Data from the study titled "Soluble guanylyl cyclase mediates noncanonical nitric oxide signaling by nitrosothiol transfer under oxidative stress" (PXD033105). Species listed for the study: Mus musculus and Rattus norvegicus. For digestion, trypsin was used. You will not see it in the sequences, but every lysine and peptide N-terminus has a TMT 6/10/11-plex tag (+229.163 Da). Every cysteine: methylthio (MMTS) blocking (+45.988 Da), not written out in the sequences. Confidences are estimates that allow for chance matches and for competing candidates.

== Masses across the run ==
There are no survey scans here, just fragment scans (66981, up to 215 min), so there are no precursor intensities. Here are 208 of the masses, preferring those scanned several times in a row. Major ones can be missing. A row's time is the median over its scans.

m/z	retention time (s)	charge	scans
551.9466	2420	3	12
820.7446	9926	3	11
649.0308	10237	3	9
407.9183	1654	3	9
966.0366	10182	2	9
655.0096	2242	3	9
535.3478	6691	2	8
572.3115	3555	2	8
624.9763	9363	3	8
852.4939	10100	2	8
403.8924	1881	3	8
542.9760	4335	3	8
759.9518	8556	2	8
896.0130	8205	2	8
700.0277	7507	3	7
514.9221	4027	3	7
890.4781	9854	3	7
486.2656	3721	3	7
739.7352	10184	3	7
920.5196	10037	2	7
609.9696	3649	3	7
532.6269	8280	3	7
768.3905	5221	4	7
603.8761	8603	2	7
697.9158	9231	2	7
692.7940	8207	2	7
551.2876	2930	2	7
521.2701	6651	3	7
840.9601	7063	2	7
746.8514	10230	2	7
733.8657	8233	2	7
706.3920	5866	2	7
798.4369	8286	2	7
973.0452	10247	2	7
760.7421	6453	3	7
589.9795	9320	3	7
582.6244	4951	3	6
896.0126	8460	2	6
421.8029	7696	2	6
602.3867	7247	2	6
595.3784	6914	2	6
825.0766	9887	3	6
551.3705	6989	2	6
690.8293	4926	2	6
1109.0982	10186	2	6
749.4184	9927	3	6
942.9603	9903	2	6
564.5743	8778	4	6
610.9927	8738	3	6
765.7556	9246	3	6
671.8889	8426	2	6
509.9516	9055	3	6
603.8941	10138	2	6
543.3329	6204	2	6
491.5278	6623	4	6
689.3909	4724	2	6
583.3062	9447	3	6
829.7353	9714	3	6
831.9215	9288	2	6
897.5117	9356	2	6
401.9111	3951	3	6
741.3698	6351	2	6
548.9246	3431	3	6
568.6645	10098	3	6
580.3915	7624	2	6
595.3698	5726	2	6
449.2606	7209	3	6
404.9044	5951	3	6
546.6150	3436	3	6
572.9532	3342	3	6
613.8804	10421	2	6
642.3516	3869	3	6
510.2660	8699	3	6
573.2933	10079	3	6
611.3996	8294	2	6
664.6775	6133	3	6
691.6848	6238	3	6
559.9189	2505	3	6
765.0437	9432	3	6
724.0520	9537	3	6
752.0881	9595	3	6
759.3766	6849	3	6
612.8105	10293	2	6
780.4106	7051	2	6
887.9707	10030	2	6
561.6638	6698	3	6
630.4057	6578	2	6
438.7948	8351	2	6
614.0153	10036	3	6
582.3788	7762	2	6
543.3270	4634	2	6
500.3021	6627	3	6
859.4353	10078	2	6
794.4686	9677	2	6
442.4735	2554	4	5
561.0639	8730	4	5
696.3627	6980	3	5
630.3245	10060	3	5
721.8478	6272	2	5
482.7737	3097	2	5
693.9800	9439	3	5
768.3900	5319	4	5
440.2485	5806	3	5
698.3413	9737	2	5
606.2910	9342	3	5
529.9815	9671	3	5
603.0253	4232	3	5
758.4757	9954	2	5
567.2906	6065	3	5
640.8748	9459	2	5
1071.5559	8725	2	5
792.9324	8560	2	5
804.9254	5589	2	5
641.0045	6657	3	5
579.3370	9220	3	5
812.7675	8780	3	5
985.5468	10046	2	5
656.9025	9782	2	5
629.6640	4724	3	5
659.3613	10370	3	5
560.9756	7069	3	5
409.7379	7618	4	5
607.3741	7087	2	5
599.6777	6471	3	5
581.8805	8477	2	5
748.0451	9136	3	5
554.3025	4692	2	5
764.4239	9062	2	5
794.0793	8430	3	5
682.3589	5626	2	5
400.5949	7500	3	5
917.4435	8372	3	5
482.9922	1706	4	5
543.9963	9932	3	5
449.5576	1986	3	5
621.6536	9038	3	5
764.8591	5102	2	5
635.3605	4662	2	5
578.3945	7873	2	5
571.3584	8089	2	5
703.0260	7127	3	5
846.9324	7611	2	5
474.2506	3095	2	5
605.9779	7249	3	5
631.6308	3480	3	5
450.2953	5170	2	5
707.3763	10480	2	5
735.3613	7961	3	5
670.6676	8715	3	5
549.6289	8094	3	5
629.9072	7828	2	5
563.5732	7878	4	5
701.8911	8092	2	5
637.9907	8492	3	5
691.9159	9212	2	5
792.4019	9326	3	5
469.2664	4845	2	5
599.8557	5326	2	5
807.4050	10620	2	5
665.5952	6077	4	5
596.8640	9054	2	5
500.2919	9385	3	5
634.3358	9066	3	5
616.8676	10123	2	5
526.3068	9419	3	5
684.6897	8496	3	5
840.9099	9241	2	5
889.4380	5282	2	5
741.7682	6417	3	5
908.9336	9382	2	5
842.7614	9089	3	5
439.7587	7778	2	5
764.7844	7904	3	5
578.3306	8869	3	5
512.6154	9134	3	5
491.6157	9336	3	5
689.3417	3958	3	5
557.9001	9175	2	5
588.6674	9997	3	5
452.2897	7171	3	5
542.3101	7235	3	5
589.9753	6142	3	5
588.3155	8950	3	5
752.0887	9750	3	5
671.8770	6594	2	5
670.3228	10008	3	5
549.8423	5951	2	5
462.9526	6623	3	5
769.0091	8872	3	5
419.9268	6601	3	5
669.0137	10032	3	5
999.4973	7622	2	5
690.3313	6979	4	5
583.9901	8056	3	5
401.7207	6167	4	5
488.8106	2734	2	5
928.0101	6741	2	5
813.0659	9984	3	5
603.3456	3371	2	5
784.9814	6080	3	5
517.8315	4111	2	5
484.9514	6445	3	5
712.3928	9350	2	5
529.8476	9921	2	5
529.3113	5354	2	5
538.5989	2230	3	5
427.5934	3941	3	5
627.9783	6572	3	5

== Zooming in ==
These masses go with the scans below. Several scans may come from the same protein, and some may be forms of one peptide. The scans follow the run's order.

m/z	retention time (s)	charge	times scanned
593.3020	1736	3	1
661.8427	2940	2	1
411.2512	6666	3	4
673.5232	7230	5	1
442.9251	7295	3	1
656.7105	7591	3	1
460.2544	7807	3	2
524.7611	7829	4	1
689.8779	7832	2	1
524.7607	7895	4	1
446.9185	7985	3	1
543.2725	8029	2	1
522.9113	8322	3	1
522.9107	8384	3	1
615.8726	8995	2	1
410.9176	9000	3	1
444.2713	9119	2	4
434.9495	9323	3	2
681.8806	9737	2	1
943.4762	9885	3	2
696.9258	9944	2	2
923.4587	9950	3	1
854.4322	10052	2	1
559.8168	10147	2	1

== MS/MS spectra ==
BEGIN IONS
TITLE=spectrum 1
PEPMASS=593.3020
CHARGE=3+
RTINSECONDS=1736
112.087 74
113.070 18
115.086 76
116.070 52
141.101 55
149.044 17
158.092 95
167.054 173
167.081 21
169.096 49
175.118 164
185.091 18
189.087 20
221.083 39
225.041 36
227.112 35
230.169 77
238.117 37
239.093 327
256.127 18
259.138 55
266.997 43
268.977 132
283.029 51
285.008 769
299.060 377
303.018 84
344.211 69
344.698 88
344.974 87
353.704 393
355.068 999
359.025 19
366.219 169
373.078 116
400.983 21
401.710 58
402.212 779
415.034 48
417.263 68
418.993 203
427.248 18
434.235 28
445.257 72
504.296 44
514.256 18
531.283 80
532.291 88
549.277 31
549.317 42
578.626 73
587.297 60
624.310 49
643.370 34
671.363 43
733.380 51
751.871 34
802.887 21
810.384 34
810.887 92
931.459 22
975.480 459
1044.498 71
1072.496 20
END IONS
Candidate: GGTSRDGGQTTPASTR (99%)
Explained peaks: y(1) = 175.118, y(4) = 434.235, y(5) = 531.283, y(7) = 733.380, y(10) = 975.480, b(2) = 344.211, b(3) = 445.257, b(4) = 532.291, b(5)++ = 344.698, b(6)++ = 402.212, b(11)++ = 624.310, b(14)++ = 751.871, y(1)-NH3 = 158.092, y(2)-NH3 = 259.138, y(5)-NH3 = 514.256, y(11)-H2O = 1072.496, b(3)-H2O = 427.248, b(5)-NH3 = 671.363, a(3) = 417.263, a(4) = 504.296, p-H2O+++ = 587.297, internal PAS-H2O = 238.117, internal PAS = 256.127, Imm-R-NH3 = 112.087, intact tag = 230.169

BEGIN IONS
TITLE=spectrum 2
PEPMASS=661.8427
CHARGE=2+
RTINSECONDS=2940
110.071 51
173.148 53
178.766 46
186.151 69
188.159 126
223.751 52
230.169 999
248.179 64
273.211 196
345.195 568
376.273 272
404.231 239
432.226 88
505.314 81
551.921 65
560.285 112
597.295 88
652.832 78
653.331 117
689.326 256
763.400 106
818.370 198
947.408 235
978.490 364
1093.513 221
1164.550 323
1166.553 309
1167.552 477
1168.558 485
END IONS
Candidate: DSQEEEK (99%)
Explained peaks: y(1) = 376.273, y(2) = 505.314, y(4) = 763.400, y(6) = 978.490, b(1) = 345.195, b(2) = 432.226, b(3) = 560.285, b(4) = 689.326, b(5) = 818.370, b(6) = 947.408, a(2) = 404.231, p-H2O++ = 652.832, p-NH3++ = 653.331, intact tag = 230.169

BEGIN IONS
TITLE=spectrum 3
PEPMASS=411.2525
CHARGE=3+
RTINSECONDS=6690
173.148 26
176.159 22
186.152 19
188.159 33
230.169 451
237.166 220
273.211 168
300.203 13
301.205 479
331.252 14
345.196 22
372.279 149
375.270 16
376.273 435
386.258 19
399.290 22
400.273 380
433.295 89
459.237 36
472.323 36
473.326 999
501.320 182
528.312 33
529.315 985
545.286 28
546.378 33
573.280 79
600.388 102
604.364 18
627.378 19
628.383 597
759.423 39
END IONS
Candidate: AVEVMPK (99%)
Explained peaks: y(1) = 376.273, y(2) = 473.326, y(2)++ = 237.166, y(3) = 604.364, b(1) = 301.205, b(2) = 400.273, b(3) = 529.315, b(4) = 628.383, b(5) = 759.423, a(1) = 273.211, a(2) = 372.279, a(3) = 501.320, a(4) = 600.388, intact tag = 230.169

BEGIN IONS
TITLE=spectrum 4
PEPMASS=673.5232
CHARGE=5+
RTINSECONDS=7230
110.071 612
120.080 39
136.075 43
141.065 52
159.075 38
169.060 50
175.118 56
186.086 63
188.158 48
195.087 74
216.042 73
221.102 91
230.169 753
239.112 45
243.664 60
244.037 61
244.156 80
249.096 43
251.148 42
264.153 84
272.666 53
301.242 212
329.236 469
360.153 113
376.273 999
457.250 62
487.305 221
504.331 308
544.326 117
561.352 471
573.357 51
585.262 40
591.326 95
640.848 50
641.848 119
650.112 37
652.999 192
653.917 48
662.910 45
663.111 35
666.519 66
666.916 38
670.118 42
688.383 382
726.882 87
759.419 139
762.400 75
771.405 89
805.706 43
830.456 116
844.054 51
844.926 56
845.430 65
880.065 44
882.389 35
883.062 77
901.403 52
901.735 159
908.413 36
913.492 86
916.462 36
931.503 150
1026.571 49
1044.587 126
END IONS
Candidate: VPFDAATLHTSTAM(ox)AAQHGM(ox)DDDGTGQK (99%)
Explained peaks: y(1) = 376.273, y(2) = 504.331, y(3) = 561.352, b(1) = 329.236, b(3) = 573.357, b(4) = 688.383, b(5) = 759.419, b(6) = 830.456, b(7) = 931.503, b(8) = 1044.587, b(9)++ = 591.326, b(10)++ = 641.848, b(13)++ = 771.405, b(14)++ = 844.926, b(21)+++ = 805.706, b(22)+++ = 844.054, b(23)+++ = 882.389, b(24)+++ = 901.403, y(2)-NH3 = 487.305, y(2)-NH3++ = 244.156, y(3)-NH3 = 544.326, y(3)-NH3++ = 272.666, b(7)-H2O = 913.492, b(8)-H2O = 1026.571, b(12)-H2O++ = 726.882, b(13)-H2O++ = 762.400, a(1) = 301.242, p-NH3^5 = 670.118, internal GT-H2O = 141.065, internal GT = 159.075, internal GQ = 186.086, internal HG = 195.087, internal HT-H2O = 221.102, internal HT = 239.112, internal LH = 251.148, internal PFD = 360.153, Imm-H = 110.071, Imm-F = 120.080, intact tag = 230.169, b(14)++ isotope = 845.430, b(24)+++ isotope = 901.735

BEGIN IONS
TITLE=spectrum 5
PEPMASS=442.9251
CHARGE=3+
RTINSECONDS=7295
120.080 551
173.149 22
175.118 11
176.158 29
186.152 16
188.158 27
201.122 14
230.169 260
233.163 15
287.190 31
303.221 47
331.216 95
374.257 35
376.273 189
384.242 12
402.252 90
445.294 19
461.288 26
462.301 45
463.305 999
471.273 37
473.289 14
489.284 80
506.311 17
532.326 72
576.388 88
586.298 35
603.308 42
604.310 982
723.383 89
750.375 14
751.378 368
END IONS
Candidate: TASDFISK (99%)
Explained peaks: y(1) = 376.273, y(2) = 463.305, y(3) = 576.388, b(1) = 331.216, b(2) = 402.252, b(3) = 489.284, b(4) = 604.310, b(5) = 751.378, y(2)-H2O = 445.294, b(2)-H2O = 384.242, b(3)-H2O = 471.273, b(4)-H2O = 586.298, a(1) = 303.221, a(2) = 374.257, a(3) = 461.288, a(5) = 723.383, internal IS = 201.122, Imm-F = 120.080, intact tag = 230.169

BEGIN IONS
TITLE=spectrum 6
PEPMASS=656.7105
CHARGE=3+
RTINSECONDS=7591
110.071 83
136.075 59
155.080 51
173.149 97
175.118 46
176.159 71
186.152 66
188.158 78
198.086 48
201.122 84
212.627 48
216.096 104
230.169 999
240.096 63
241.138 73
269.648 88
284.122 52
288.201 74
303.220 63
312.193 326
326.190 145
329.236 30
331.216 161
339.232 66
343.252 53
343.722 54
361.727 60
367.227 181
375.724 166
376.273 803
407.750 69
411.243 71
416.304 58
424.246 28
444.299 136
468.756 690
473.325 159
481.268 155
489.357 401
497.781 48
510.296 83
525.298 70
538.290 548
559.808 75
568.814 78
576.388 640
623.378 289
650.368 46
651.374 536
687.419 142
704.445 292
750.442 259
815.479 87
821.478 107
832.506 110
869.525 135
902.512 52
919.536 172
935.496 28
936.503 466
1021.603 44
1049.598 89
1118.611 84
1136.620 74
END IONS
Candidate: HGGGIVADLSQQSLK (99%)
Explained peaks: y(1) = 376.273, y(2) = 489.357, y(3) = 576.388, y(4) = 704.445, y(5) = 832.506, y(6) = 919.536, b(1) = 367.227, b(2) = 424.246, b(2)++ = 212.627, b(3) = 481.268, b(3)++ = 241.138, b(4) = 538.290, b(4)++ = 269.648, b(5) = 651.374, b(5)++ = 326.190, b(6) = 750.442, b(6)++ = 375.724, b(7) = 821.478, b(7)++ = 411.243, b(8) = 936.503, b(8)++ = 468.756, b(9)++ = 525.298, b(10) = 1136.620, b(10)++ = 568.814, y(4)-NH3 = 687.419, y(4)-H2O++ = 343.722, y(5)-NH3 = 815.479, y(5)-H2O++ = 407.750, y(6)-NH3 = 902.512, y(10)-H2O++ = 650.368, b(10)-H2O = 1118.611, b(10)-H2O++ = 559.808, a(1) = 339.232, a(4) = 510.296, a(5) = 623.378, internal SQ-H2O = 198.086, internal LS = 201.122, internal SQ = 216.096, Imm-H = 110.071, intact tag = 230.169

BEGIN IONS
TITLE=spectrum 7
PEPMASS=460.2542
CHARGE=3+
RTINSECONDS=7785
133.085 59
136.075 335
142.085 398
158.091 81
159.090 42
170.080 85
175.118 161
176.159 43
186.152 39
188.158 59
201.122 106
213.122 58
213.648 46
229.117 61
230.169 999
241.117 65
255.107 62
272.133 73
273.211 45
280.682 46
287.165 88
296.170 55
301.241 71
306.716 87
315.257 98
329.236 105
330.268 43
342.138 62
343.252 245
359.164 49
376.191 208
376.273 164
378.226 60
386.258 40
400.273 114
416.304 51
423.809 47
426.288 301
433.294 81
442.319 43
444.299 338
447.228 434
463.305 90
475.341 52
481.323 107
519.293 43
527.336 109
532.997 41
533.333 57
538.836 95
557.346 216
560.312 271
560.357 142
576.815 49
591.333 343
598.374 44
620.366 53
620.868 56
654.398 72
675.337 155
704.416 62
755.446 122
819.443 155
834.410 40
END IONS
Candidate: LTM(ox)LDIASNR (99%)
Explained peaks: y(1) = 175.118, y(3) = 376.191, y(4) = 447.228, y(5) = 560.312, y(6) = 675.337, b(1) = 343.252, b(2) = 444.299, b(3) = 591.333, b(4) = 704.416, b(5) = 819.443, y(1)-NH3 = 158.091, y(2)-NH3 = 272.133, y(3)-NH3 = 359.164, b(2)-H2O = 426.288, b(3)-CH4SO = 527.336, b(5)-CH4SO = 755.446, a(1) = 315.257, a(2) = 416.304, intact tag = 230.169

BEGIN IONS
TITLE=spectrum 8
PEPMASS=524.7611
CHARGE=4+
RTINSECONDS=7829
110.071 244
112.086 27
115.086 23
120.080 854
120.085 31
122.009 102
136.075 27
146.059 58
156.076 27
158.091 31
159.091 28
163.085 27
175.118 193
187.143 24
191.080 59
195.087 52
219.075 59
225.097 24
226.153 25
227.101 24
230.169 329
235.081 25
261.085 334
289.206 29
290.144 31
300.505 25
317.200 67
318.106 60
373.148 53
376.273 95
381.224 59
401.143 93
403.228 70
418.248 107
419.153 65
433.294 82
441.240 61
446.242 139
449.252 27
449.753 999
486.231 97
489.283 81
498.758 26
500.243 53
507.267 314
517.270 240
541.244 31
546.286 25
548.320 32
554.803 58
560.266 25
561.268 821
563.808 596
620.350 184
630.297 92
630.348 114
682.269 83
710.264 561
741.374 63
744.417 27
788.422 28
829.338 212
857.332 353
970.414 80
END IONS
Candidate: SEDCFILDHGRDGK (99%)
Explained peaks: y(1) = 376.273, y(2) = 433.294, y(3) = 548.320, y(5)++ = 381.224, y(6)++ = 449.753, y(7)++ = 507.267, y(8)++ = 563.808, y(9)++ = 620.350, b(1) = 317.200, b(2) = 446.242, b(3) = 561.268, b(4) = 710.264, b(5) = 857.332, b(6) = 970.414, y(5)-NH3 = 744.417, y(6)-NH3++ = 441.240, y(7)-NH3++ = 498.758, y(8)-H2O++ = 554.803, a(1) = 289.206, a(2) = 418.248, a(4) = 682.269, a(5) = 829.338, internal HG = 195.087, Imm-H = 110.071, Imm-R-NH3 = 112.086, Imm-F = 120.080, intact tag = 230.169

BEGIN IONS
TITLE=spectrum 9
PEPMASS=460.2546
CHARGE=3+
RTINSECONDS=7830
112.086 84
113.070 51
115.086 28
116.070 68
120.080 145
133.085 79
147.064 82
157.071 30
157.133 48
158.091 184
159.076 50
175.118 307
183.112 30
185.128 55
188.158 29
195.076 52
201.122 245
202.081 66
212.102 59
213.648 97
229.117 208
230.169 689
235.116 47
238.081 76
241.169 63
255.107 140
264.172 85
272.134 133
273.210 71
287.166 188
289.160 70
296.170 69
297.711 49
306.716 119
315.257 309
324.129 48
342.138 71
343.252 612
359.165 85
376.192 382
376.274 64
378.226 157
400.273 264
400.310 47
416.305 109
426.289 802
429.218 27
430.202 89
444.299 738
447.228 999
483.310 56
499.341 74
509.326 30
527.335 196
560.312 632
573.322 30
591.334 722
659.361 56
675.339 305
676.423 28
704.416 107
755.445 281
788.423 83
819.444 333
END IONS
The same precursor as scan 7. Shared peaks include scan 7's b(3), b(4), b(5), y(1), y(3), y(4), y(5) and y(6).
Candidate: LTM(ox)LDIASNR (99%)
Explained peaks: y(1) = 175.118, y(2) = 289.160, y(3) = 376.192, y(4) = 447.228, y(5) = 560.312, y(6) = 675.339, y(7) = 788.423, b(1) = 343.252, b(2) = 444.299, b(3) = 591.334, b(4) = 704.416, b(5) = 819.444, y(1)-NH3 = 158.091, y(2)-NH3 = 272.134, y(3)-NH3 = 359.165, y(4)-H2O = 429.218, y(4)-NH3 = 430.202, b(2)-H2O = 426.289, b(3)-CH4SO = 527.335, b(3)-H2O = 573.322, b(5)-CH4SO = 755.445, a(1) = 315.257, a(2) = 416.305, a(4) = 676.423, internal IA-CO = 157.133, internal AS = 159.076, internal IA = 185.128, internal LD-CO = 201.122, internal SN = 202.081, internal LD = 229.117, Imm-R-NH3 = 112.086, intact tag = 230.169

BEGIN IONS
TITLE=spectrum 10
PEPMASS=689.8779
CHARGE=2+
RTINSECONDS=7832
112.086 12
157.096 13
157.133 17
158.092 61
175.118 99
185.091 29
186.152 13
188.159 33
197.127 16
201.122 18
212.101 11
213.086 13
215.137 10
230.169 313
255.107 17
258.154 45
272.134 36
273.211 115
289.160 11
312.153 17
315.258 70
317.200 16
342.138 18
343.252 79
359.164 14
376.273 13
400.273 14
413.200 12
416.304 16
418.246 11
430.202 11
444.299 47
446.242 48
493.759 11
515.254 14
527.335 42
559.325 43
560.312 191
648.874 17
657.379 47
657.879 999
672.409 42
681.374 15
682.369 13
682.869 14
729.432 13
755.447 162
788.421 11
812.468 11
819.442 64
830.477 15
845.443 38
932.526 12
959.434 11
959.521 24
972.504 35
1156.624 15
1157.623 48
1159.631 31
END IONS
Same neutral mass as scan 7, at another charge. Recurring here: that scan's b(1), b(2), b(5), y(1) and y(5).
Candidate: LTM(ox)LDIASNR (99%)
Explained peaks: y(1) = 175.118, y(2) = 289.160, y(5) = 560.312, y(7) = 788.421, b(1) = 343.252, b(2) = 444.299, b(5) = 819.442, b(6) = 932.526, y(1)-NH3 = 158.092, y(2)-NH3 = 272.134, y(3)-NH3 = 359.164, y(4)-NH3 = 430.202, y(9)-CH4SO = 972.504, b(3)-CH4SO = 527.335, b(5)-CH4SO = 755.447, a(1) = 315.258, a(2) = 416.304, p-CH4SO++ = 657.879, Imm-R-NH3 = 112.086, intact tag = 230.169

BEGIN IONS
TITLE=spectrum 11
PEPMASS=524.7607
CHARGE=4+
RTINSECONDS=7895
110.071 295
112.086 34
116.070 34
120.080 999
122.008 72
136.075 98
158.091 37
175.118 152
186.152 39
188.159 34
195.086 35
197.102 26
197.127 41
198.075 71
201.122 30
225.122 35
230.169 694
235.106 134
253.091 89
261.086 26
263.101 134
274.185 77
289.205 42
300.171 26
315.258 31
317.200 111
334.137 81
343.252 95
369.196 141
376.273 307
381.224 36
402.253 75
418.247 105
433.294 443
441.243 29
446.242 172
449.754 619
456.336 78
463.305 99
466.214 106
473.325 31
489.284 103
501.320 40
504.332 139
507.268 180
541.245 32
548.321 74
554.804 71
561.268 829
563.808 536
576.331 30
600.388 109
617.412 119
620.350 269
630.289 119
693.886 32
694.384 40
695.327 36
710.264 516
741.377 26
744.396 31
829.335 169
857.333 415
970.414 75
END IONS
The same precursor as scan 8. Shared peaks include scan 8's y(1), y(2), y(3), y(5)++, y(6)++, y(7)++, y(8)++ and y(9)++.
Candidate: SEDCFILDHGRDGK (99%)
Explained peaks: y(1) = 376.273, y(2) = 433.294, y(3) = 548.321, y(5)++ = 381.224, y(6)++ = 449.754, y(6)+++ = 300.171, y(7)++ = 507.268, y(8)++ = 563.808, y(9)++ = 620.350, y(10)++ = 693.886, b(1) = 317.200, b(2) = 446.242, b(3) = 561.268, b(4) = 710.264, b(5) = 857.333, b(6) = 970.414, y(6)-NH3++ = 441.243, y(8)-H2O++ = 554.804, a(1) = 289.205, a(2) = 418.247, a(5) = 829.335, internal HG = 195.086, internal DH = 253.091, internal DHGR = 466.214, Imm-H = 110.071, Imm-R-NH3 = 112.086, Imm-F = 120.080, intact tag = 230.169, y(10)++ isotope = 694.384

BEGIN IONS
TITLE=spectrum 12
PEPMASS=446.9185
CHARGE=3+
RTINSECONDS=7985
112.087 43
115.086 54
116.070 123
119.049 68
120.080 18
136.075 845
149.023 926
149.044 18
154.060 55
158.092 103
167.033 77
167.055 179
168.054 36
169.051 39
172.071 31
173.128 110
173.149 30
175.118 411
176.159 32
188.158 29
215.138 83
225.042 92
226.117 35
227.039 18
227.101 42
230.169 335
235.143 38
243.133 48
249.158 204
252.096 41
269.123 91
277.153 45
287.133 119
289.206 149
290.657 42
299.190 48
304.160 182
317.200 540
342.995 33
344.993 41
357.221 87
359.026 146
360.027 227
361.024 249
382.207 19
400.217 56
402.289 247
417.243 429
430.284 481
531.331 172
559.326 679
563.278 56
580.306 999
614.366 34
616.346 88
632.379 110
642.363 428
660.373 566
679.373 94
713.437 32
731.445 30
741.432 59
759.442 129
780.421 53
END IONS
Candidate: SLETVYLER (99%)
Explained peaks: y(1) = 175.118, y(2) = 304.160, y(3) = 417.243, y(4) = 580.306, y(4)++ = 290.657, y(5) = 679.373, y(6) = 780.421, b(1) = 317.200, b(2) = 430.284, b(3) = 559.326, b(4) = 660.373, b(5) = 759.442, y(1)-NH3 = 158.092, y(2)-NH3 = 287.133, y(3)-NH3 = 400.217, y(4)-NH3 = 563.278, b(4)-H2O = 642.363, b(5)-H2O = 741.432, a(1) = 289.206, a(2) = 402.289, a(3) = 531.331, a(4) = 632.379, a(5) = 731.445, internal LE-CO = 215.138, internal LE = 243.133, internal YL-CO = 249.158, internal YL = 277.153, Imm-R-NH3 = 112.087, Imm-Y = 136.075, intact tag = 230.169

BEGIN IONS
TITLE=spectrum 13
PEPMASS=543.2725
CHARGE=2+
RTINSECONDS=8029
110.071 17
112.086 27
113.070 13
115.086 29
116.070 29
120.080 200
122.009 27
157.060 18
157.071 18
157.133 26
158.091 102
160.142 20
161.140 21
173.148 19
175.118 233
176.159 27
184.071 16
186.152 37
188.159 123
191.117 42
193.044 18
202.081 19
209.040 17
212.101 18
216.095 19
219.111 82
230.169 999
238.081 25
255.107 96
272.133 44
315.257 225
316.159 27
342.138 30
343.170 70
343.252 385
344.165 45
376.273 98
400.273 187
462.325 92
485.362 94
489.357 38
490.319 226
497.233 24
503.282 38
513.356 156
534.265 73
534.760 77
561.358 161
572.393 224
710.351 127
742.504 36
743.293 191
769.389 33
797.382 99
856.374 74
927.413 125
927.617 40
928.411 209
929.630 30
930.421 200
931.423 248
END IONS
Candidate: LFACSNR (98%)
Explained peaks: y(1) = 175.118, y(6) = 743.293, b(1) = 343.252, b(2) = 490.319, b(3) = 561.358, b(4) = 710.351, b(5) = 797.382, y(1)-NH3 = 158.091, y(2)-NH3 = 272.133, a(1) = 315.257, a(2) = 462.325, a(5) = 769.389, p-H2O++ = 534.265, p-NH3++ = 534.760, Imm-R-NH3 = 112.086, Imm-F = 120.080, intact tag = 230.169

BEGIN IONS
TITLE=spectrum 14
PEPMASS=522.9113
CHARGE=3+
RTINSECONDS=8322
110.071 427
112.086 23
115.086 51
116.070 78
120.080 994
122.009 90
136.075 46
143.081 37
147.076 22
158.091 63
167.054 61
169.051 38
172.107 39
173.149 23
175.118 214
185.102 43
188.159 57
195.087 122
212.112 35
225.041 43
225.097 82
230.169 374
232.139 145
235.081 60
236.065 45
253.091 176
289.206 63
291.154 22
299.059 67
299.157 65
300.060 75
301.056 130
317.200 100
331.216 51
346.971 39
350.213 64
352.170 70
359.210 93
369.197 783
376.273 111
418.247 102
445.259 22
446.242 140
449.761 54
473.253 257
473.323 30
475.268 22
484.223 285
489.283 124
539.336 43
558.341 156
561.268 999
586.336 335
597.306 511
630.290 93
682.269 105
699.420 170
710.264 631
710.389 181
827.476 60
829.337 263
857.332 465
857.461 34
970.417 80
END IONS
Compared with scan 11, the neutral mass is about 529.30 Da lighter. Recurring here: scan 11's b(1), b(2), b(3), b(4), b(5) and b(6). Moved by the same mass, divided by the ion's charge: scan 11's y(6)++ to 185.102 (y(3)++ here), y(8)++ to 299.157 (y(5)++ here).
Candidate: SEDCFILDHGR (99%)
Explained peaks: y(1) = 175.118, y(2) = 232.139, y(3) = 369.197, y(3)++ = 185.102, y(4) = 484.223, y(5) = 597.306, y(5)++ = 299.157, y(6) = 710.389, y(7) = 857.461, b(1) = 317.200, b(2) = 446.242, b(3) = 561.268, b(4) = 710.264, b(5) = 857.332, b(6) = 970.417, y(1)-NH3 = 158.091, y(3)-NH3 = 352.170, a(1) = 289.206, a(2) = 418.247, a(4) = 682.269, a(5) = 829.337, internal HG = 195.087, internal DH-CO = 225.097, internal DH = 253.091, Imm-H = 110.071, Imm-R-NH3 = 112.086, Imm-F = 120.080, intact tag = 230.169

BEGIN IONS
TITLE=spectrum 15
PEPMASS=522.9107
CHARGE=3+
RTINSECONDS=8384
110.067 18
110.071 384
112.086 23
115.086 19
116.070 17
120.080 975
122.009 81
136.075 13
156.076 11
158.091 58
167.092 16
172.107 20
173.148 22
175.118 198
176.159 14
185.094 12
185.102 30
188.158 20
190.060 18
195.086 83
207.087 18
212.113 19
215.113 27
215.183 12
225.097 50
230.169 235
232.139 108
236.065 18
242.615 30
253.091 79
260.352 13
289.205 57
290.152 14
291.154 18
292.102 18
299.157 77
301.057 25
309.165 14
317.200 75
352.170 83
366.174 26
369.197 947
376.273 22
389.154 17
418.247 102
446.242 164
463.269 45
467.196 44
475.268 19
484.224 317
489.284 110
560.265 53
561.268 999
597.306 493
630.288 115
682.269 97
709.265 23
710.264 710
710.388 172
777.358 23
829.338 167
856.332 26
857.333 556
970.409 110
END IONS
Same precursor as scan 14. Recurring here: that scan's y(1), y(2), y(3), y(3)++, y(4), y(5), y(5)++ and y(6).
Candidate: SEDCFILDHGR (99%)
Explained peaks: y(1) = 175.118, y(2) = 232.139, y(3) = 369.197, y(3)++ = 185.102, y(4) = 484.224, y(4)++ = 242.615, y(5) = 597.306, y(5)++ = 299.157, y(6) = 710.388, b(1) = 317.200, b(2) = 446.242, b(3) = 561.268, b(4) = 710.264, b(5) = 857.333, b(6) = 970.409, y(1)-NH3 = 158.091, y(2)-NH3 = 215.113, y(3)-NH3 = 352.170, y(4)-NH3 = 467.196, y(5)-H2O++ = 290.152, a(1) = 289.205, a(2) = 418.247, a(4) = 682.269, a(5) = 829.338, internal HG-CO = 167.092, internal HG = 195.086, internal DH-CO = 225.097, internal DH = 253.091, internal LDH = 366.174, Imm-H = 110.071, Imm-R-NH3 = 112.086, Imm-F = 120.080, intact tag = 230.169

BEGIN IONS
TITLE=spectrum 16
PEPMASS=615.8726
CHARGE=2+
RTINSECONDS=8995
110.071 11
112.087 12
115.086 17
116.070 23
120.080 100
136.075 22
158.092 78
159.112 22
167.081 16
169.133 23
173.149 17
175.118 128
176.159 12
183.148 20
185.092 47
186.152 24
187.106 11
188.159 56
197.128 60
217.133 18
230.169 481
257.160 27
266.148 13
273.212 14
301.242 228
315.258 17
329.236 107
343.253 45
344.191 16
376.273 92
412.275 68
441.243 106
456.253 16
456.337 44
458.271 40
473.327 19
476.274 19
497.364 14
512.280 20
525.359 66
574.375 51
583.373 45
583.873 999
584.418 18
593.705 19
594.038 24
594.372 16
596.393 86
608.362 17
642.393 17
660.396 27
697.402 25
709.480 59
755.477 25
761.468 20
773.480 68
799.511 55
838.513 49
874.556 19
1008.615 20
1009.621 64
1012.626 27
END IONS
Candidate: VM(ox)LALPSVR (99%)
Explained peaks: y(1) = 175.118, y(4) = 458.271, y(6) = 642.393, y(7) = 755.477, b(1) = 329.236, b(2) = 476.274, b(4) = 660.396, b(5) = 773.480, y(1)-NH3 = 158.092, y(2)-NH3 = 257.160, y(3)-NH3 = 344.191, y(4)-NH3 = 441.243, y(8)-CH4SO = 838.513, b(2)-CH4SO = 412.275, b(3)-CH4SO = 525.359, b(4)-CH4SO = 596.393, b(5)-CH4SO = 709.480, a(1) = 301.242, p-CH4SO++ = 583.873, Imm-R-NH3 = 112.087, intact tag = 230.169

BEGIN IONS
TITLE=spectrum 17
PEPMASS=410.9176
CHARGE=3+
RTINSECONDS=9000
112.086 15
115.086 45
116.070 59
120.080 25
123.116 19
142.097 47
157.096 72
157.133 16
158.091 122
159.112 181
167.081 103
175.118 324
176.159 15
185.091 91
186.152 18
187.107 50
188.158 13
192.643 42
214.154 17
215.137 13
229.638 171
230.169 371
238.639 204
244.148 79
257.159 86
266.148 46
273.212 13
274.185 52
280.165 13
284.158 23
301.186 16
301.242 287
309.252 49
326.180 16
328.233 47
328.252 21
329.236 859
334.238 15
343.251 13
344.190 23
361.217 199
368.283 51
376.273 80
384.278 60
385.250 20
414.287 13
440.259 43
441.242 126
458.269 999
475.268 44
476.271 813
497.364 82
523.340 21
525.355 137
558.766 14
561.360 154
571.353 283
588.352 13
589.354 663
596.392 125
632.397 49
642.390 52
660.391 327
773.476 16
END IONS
Same neutral mass as scan 16, in a different charge state and at about the same time. Recurring here: that scan's b(1), b(2), b(4), b(5), y(1), y(4) and y(6).
Candidate: VM(ox)LALPSVR (99%)
Explained peaks: y(1) = 175.118, y(2) = 274.185, y(3) = 361.217, y(4) = 458.269, y(4)++ = 229.638, y(5) = 571.353, y(6) = 642.390, b(1) = 329.236, b(2) = 476.271, b(3) = 589.354, b(4) = 660.391, b(5) = 773.476, y(1)-NH3 = 158.091, y(2)-NH3 = 257.159, y(3)-NH3 = 344.190, y(4)-H2O = 440.259, y(4)-NH3 = 441.242, b(3)-CH4SO = 525.355, b(4)-CH4SO = 596.392, a(1) = 301.242, a(3) = 561.360, a(4) = 632.397, internal PS-CO = 157.096, internal SV-CO = 159.112, internal PS-H2O = 167.081, internal PS = 185.091, internal SV = 187.107, internal PSV-H2O = 266.148, internal PSV = 284.158, Imm-R-NH3 = 112.086, intact tag = 230.169

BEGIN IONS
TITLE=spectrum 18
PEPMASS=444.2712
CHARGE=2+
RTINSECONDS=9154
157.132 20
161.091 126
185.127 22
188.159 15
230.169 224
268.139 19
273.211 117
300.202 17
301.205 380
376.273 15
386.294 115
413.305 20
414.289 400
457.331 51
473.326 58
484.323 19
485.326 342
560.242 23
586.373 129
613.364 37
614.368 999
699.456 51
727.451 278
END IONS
Candidate: ALAELAA (90%)
Explained peaks: y(2) = 161.091, b(1) = 301.205, b(2) = 414.289, b(3) = 485.326, b(4) = 614.368, b(5) = 727.451, a(1) = 273.211, a(2) = 386.294, a(3) = 457.331, a(4) = 586.373, a(5) = 699.456, internal LA-CO = 157.132, internal LA = 185.127, intact tag = 230.169

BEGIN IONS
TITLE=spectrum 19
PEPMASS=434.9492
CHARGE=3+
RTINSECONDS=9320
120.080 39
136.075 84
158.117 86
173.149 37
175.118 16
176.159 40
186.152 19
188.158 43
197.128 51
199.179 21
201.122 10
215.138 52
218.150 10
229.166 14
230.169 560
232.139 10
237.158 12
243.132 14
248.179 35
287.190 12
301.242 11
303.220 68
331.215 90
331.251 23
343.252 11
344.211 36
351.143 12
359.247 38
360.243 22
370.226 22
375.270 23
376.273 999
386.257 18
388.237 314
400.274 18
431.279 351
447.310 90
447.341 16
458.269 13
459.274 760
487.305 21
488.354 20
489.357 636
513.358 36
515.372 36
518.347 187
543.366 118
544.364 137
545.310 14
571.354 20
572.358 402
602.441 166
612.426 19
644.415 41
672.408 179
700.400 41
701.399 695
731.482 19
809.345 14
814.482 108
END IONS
Candidate: TGALELLK (99%)
Explained peaks: y(1) = 376.273, y(2) = 489.357, y(3) = 602.441, y(4) = 731.482, b(1) = 331.215, b(2) = 388.237, b(3) = 459.274, b(4) = 572.358, b(5) = 701.399, b(6) = 814.482, y(1)-NH3 = 359.247, b(2)-H2O = 370.226, a(1) = 303.220, a(2) = 360.243, a(3) = 431.279, a(4) = 544.364, internal LE-CO = 215.138, internal LE = 243.132, intact tag = 230.169

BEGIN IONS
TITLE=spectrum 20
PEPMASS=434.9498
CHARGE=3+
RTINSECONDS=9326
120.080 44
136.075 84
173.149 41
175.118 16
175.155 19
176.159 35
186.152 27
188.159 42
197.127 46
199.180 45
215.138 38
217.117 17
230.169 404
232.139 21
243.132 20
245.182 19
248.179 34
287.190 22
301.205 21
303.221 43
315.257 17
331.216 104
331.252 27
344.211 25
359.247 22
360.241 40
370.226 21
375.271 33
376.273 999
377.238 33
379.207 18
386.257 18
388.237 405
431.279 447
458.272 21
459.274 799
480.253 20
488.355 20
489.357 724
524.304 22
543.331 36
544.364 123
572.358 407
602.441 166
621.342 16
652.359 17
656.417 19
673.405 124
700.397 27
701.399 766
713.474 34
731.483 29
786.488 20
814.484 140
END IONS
Same precursor as scan 19 and at about the same time. Recurring here: scan 19's b(3), b(4), b(5), b(6), y(1), y(2), y(3) and y(4).
Candidate: TGALELLK (99%)
Explained peaks: y(1) = 376.273, y(2) = 489.357, y(2)++ = 245.182, y(3) = 602.441, y(4) = 731.483, b(1) = 331.216, b(2) = 388.237, b(3) = 459.274, b(4) = 572.358, b(5) = 701.399, b(6) = 814.484, y(1)-NH3 = 359.247, y(4)-H2O = 713.474, b(2)-H2O = 370.226, a(1) = 303.221, a(2) = 360.241, a(3) = 431.279, a(4) = 544.364, a(5) = 673.405, a(6) = 786.488, internal LE-CO = 215.138, internal LE = 243.132, intact tag = 230.169

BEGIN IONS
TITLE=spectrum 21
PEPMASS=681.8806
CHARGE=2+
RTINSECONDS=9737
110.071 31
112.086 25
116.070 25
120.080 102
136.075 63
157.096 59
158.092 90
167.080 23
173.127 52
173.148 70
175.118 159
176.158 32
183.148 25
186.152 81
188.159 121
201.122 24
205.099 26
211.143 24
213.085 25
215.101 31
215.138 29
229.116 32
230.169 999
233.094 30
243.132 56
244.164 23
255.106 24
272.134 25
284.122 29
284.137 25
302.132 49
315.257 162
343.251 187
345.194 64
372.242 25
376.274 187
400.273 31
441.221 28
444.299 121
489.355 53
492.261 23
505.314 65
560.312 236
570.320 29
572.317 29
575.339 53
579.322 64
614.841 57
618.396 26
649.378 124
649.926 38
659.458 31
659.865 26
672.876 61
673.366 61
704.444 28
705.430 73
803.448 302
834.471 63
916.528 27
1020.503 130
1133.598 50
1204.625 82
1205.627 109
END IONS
Relative to scan 7, the neutral mass is about 15.99 Da lighter. Shared peaks include scan 7's b(1), b(2), y(1) and y(5). Moved by the same mass: scan 7's b(3) to 575.339, b(5) to 803.448.
Candidate: LTMLDIASNR (99%)
Explained peaks: y(1) = 175.118, y(5) = 560.312, y(9) = 1020.503, b(1) = 343.251, b(2) = 444.299, b(3) = 575.339, b(5) = 803.448, b(6) = 916.528, y(1)-NH3 = 158.092, y(2)-NH3 = 272.134, a(1) = 315.257, p-H2O++ = 672.876, p-NH3++ = 673.366, Imm-R-NH3 = 112.086, intact tag = 230.169

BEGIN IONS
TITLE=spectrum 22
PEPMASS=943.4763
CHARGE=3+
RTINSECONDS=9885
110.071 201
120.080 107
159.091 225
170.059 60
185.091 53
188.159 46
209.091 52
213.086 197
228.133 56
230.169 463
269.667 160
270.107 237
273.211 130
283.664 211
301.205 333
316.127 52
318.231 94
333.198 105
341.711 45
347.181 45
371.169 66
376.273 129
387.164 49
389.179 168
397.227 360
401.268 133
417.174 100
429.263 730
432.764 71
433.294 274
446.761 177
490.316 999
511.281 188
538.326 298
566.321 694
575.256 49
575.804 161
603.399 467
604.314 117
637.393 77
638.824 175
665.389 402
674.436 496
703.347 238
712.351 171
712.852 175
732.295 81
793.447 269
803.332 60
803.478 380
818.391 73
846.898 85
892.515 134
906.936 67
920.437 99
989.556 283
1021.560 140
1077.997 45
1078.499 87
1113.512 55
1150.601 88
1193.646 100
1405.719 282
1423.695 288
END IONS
Candidate: AQHVQVEEGSEPDGFWEALGGK (99%)
Explained peaks: y(1) = 376.273, y(2) = 433.294, y(3) = 490.316, y(4) = 603.399, y(5) = 674.436, y(6) = 803.478, y(7) = 989.556, y(9) = 1193.646, y(11) = 1405.719, b(1) = 301.205, b(2) = 429.263, b(3) = 566.321, b(3)++ = 283.664, b(4) = 665.389, b(4)++ = 333.198, b(5) = 793.447, b(5)++ = 397.227, b(6) = 892.515, b(6)++ = 446.761, b(7) = 1021.560, b(7)++ = 511.281, b(8) = 1150.601, b(8)++ = 575.804, b(9)++ = 604.314, b(11) = 1423.695, b(11)++ = 712.351, b(13)++ = 818.391, b(14)++ = 846.898, b(15)++ = 920.437, b(17)++ = 1077.997, b(18)++ = 1113.512, b(10)-H2O++ = 638.824, b(11)-H2O++ = 703.347, a(1) = 273.211, a(2) = 401.268, a(3) = 538.326, a(4) = 637.393, internal PD-CO = 185.091, internal PD = 213.086, internal VQ = 228.133, internal PDG = 270.107, internal WE = 316.127, internal WEA = 387.164, internal PDGF = 417.174, internal PDGFWE = 732.295, Imm-H = 110.071, Imm-F = 120.080, Imm-W = 159.091, intact tag = 230.169, b(11)++ isotope = 712.852, b(17)++ isotope = 1078.499

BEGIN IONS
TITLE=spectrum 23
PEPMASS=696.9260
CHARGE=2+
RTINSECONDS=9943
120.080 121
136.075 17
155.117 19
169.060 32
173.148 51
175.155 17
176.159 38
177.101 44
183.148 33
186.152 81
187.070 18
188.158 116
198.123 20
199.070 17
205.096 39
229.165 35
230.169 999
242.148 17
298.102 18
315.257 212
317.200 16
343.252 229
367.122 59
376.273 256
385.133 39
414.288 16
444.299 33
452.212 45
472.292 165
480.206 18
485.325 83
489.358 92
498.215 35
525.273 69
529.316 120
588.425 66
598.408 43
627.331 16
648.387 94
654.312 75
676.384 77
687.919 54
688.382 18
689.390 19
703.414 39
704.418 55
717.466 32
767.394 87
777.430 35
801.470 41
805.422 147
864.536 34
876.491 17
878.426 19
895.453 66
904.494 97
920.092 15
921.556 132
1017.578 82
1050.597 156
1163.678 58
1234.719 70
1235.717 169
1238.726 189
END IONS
Candidate: IEGFEVLK (99%)
Explained peaks: y(1) = 376.273, y(2) = 489.358, y(3) = 588.425, y(4) = 717.466, y(5) = 864.536, y(6) = 921.556, y(7) = 1050.597, b(1) = 343.252, b(2) = 472.292, b(3) = 529.316, b(4) = 676.384, b(5) = 805.422, b(6) = 904.494, b(7) = 1017.578, a(1) = 315.257, a(2) = 444.299, a(4) = 648.387, a(5) = 777.430, p-H2O++ = 687.919, internal EG-H2O = 169.060, internal GF-CO = 177.101, internal EG = 187.070, internal GF = 205.096, Imm-F = 120.080, intact tag = 230.169

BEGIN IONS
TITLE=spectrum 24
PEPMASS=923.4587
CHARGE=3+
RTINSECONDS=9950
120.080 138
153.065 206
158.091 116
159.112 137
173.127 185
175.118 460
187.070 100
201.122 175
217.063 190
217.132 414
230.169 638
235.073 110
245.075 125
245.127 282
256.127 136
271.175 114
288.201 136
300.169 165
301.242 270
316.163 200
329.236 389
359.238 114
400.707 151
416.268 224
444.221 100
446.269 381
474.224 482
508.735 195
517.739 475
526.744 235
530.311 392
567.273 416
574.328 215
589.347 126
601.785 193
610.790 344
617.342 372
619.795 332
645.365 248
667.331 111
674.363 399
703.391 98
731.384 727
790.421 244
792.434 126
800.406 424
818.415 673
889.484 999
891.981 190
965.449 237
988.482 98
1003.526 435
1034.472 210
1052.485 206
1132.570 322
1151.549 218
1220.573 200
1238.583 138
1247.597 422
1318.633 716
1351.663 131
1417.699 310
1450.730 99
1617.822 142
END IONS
Candidate: VSNSGGSM(ox)SVSLVADENPFAQSALR (99%)
Explained peaks: y(1) = 175.118, y(2) = 288.201, y(3) = 359.238, y(4) = 446.269, y(5) = 574.328, y(6) = 645.365, y(7) = 792.434, y(8) = 889.484, y(9) = 1003.526, y(10) = 1132.570, y(11) = 1247.597, y(12) = 1318.633, y(13) = 1417.699, y(15) = 1617.822, y(24)++ = 1220.573, b(1) = 329.236, b(2) = 416.268, b(3) = 530.311, b(4) = 617.342, b(5) = 674.363, b(6) = 731.384, b(7) = 818.415, b(8) = 965.449, b(9) = 1052.485, b(10) = 1151.549, b(11) = 1238.583, b(12) = 1351.663, b(13) = 1450.730, y(1)-NH3 = 158.091, y(2)-NH3 = 271.175, b(7)-H2O = 800.406, b(9)-CH4SO = 988.482, b(9)-H2O = 1034.472, a(1) = 301.242, a(4) = 589.347, a(6) = 703.391, a(7) = 790.421, internal SL-CO = 173.127, internal AD = 187.070, internal SL = 201.122, internal SM(ox)-H2O = 217.063, internal PF-CO = 217.132, internal SM(ox) = 235.073, internal DE = 245.075, internal PF = 245.127, internal PFA = 316.163, internal PFAQ = 444.221, Imm-F = 120.080, intact tag = 230.169

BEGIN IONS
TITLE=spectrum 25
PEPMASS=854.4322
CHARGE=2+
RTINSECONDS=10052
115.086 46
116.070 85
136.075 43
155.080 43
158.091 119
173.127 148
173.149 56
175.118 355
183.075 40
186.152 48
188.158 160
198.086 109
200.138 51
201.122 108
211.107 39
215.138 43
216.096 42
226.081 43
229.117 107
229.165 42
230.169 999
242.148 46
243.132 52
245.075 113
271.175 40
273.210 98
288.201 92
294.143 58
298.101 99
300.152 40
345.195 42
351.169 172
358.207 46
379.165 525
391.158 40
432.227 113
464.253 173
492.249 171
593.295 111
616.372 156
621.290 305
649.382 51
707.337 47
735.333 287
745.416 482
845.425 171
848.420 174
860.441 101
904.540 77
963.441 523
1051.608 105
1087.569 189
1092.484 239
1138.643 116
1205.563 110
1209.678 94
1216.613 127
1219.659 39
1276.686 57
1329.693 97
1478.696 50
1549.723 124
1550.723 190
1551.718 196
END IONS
Candidate: CIENLDELQSLR (99%)
Explained peaks: y(1) = 175.118, y(2) = 288.201, y(5) = 616.372, y(6) = 745.416, y(7) = 860.441, y(9) = 1087.569, y(10) = 1216.613, y(11) = 1329.693, b(1) = 379.165, b(2) = 492.249, b(3) = 621.290, b(4) = 735.333, b(5) = 848.420, b(6) = 963.441, b(7) = 1092.484, b(8) = 1205.563, y(1)-NH3 = 158.091, y(2)-NH3 = 271.175, y(3)-NH3 = 358.207, a(1) = 351.169, a(2) = 464.253, a(3) = 593.295, a(4) = 707.337, p-H2O++ = 845.425, internal SL-CO = 173.127, internal QS-H2O = 198.086, internal SL = 201.122, internal IE-CO = 215.138, internal QS = 216.096, internal LD = 229.117, internal LQ = 242.148, internal IE = 243.132, internal DE = 245.075, intact tag = 230.169

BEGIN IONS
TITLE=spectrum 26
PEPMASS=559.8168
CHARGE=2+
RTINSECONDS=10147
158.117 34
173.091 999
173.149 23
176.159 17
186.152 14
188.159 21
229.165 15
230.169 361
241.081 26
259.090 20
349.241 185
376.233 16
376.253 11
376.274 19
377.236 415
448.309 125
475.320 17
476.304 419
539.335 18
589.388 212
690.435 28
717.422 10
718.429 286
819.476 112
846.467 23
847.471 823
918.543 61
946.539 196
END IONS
Candidate: FVIEEVPG (99%)
Explained peaks: y(2) = 173.091, b(1) = 377.236, b(2) = 476.304, b(3) = 589.388, b(4) = 718.429, b(5) = 847.471, b(6) = 946.539, a(1) = 349.241, a(2) = 448.309, a(4) = 690.435, a(5) = 819.476, a(6) = 918.543, internal EE-H2O = 241.081, internal EE = 259.090, intact tag = 230.169

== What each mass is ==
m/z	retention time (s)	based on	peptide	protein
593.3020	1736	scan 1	GGTSRDGGQTTPASTR	Gsn
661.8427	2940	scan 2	DSQEEEK	Gsn
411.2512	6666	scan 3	AVEVMPK	Gsn
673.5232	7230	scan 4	VPFDAATLHTSTAM(ox)AAQHGM(ox)DDDGTGQK	Gsn
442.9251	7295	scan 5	TASDFISK	Gsn
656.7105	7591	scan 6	HGGGIVADLSQQSLK	Ppp1r7
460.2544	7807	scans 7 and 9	LTM(ox)LDIASNR	Ppp1r7
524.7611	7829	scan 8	SEDCFILDHGRDGK	Gsn
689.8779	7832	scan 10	LTM(ox)LDIASNR	Ppp1r7
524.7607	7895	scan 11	SEDCFILDHGRDGK	Gsn
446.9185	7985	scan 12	SLETVYLER	Ppp1r7
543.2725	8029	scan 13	LFACSNR	Gsn
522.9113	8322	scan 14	SEDCFILDHGR	Gsn
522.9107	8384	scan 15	SEDCFILDHGR	Gsn
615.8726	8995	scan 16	VM(ox)LALPSVR	Ppp1r7
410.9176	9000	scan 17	VM(ox)LALPSVR	Ppp1r7
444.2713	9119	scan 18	ALAELAA	Gsn
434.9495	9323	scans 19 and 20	TGALELLK	Gsn
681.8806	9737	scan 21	LTMLDIASNR	Ppp1r7
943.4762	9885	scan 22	AQHVQVEEGSEPDGFWEALGGK	Gsn
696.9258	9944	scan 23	IEGFEVLK	Ppp1r7
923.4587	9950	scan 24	VSNSGGSM(ox)SVSLVADENPFAQSALR	Gsn
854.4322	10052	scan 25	CIENLDELQSLR	Ppp1r7
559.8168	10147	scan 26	FVIEEVPG	Gsn

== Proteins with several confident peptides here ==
- Scans 1, 2, 3, 4, 5, 8, 11, 13, 14, 15, 18, 19, 20, 22, 24 and 26: 13 peptides of Gelsolin (Gsn, Q68FP1, Rattus norvegicus). These scans cover residues 301-339, 359-366, 418-445, 547-562, 576-582, 614-621, 625-646, 667-673, 677-684, 712-718 and 774-780 of its 780 residues.
- Scans 6, 7, 9, 10, 12, 16, 17, 21, 23 and 25: 6 peptides of Protein phosphatase 1 regulatory subunit 7 (Ppp1r7, Q5HZV9, Rattus norvegicus). These scans cover residues 35-49, 91-98, 112-123, 276-285, 322-330 and 343-351 of its 360 residues.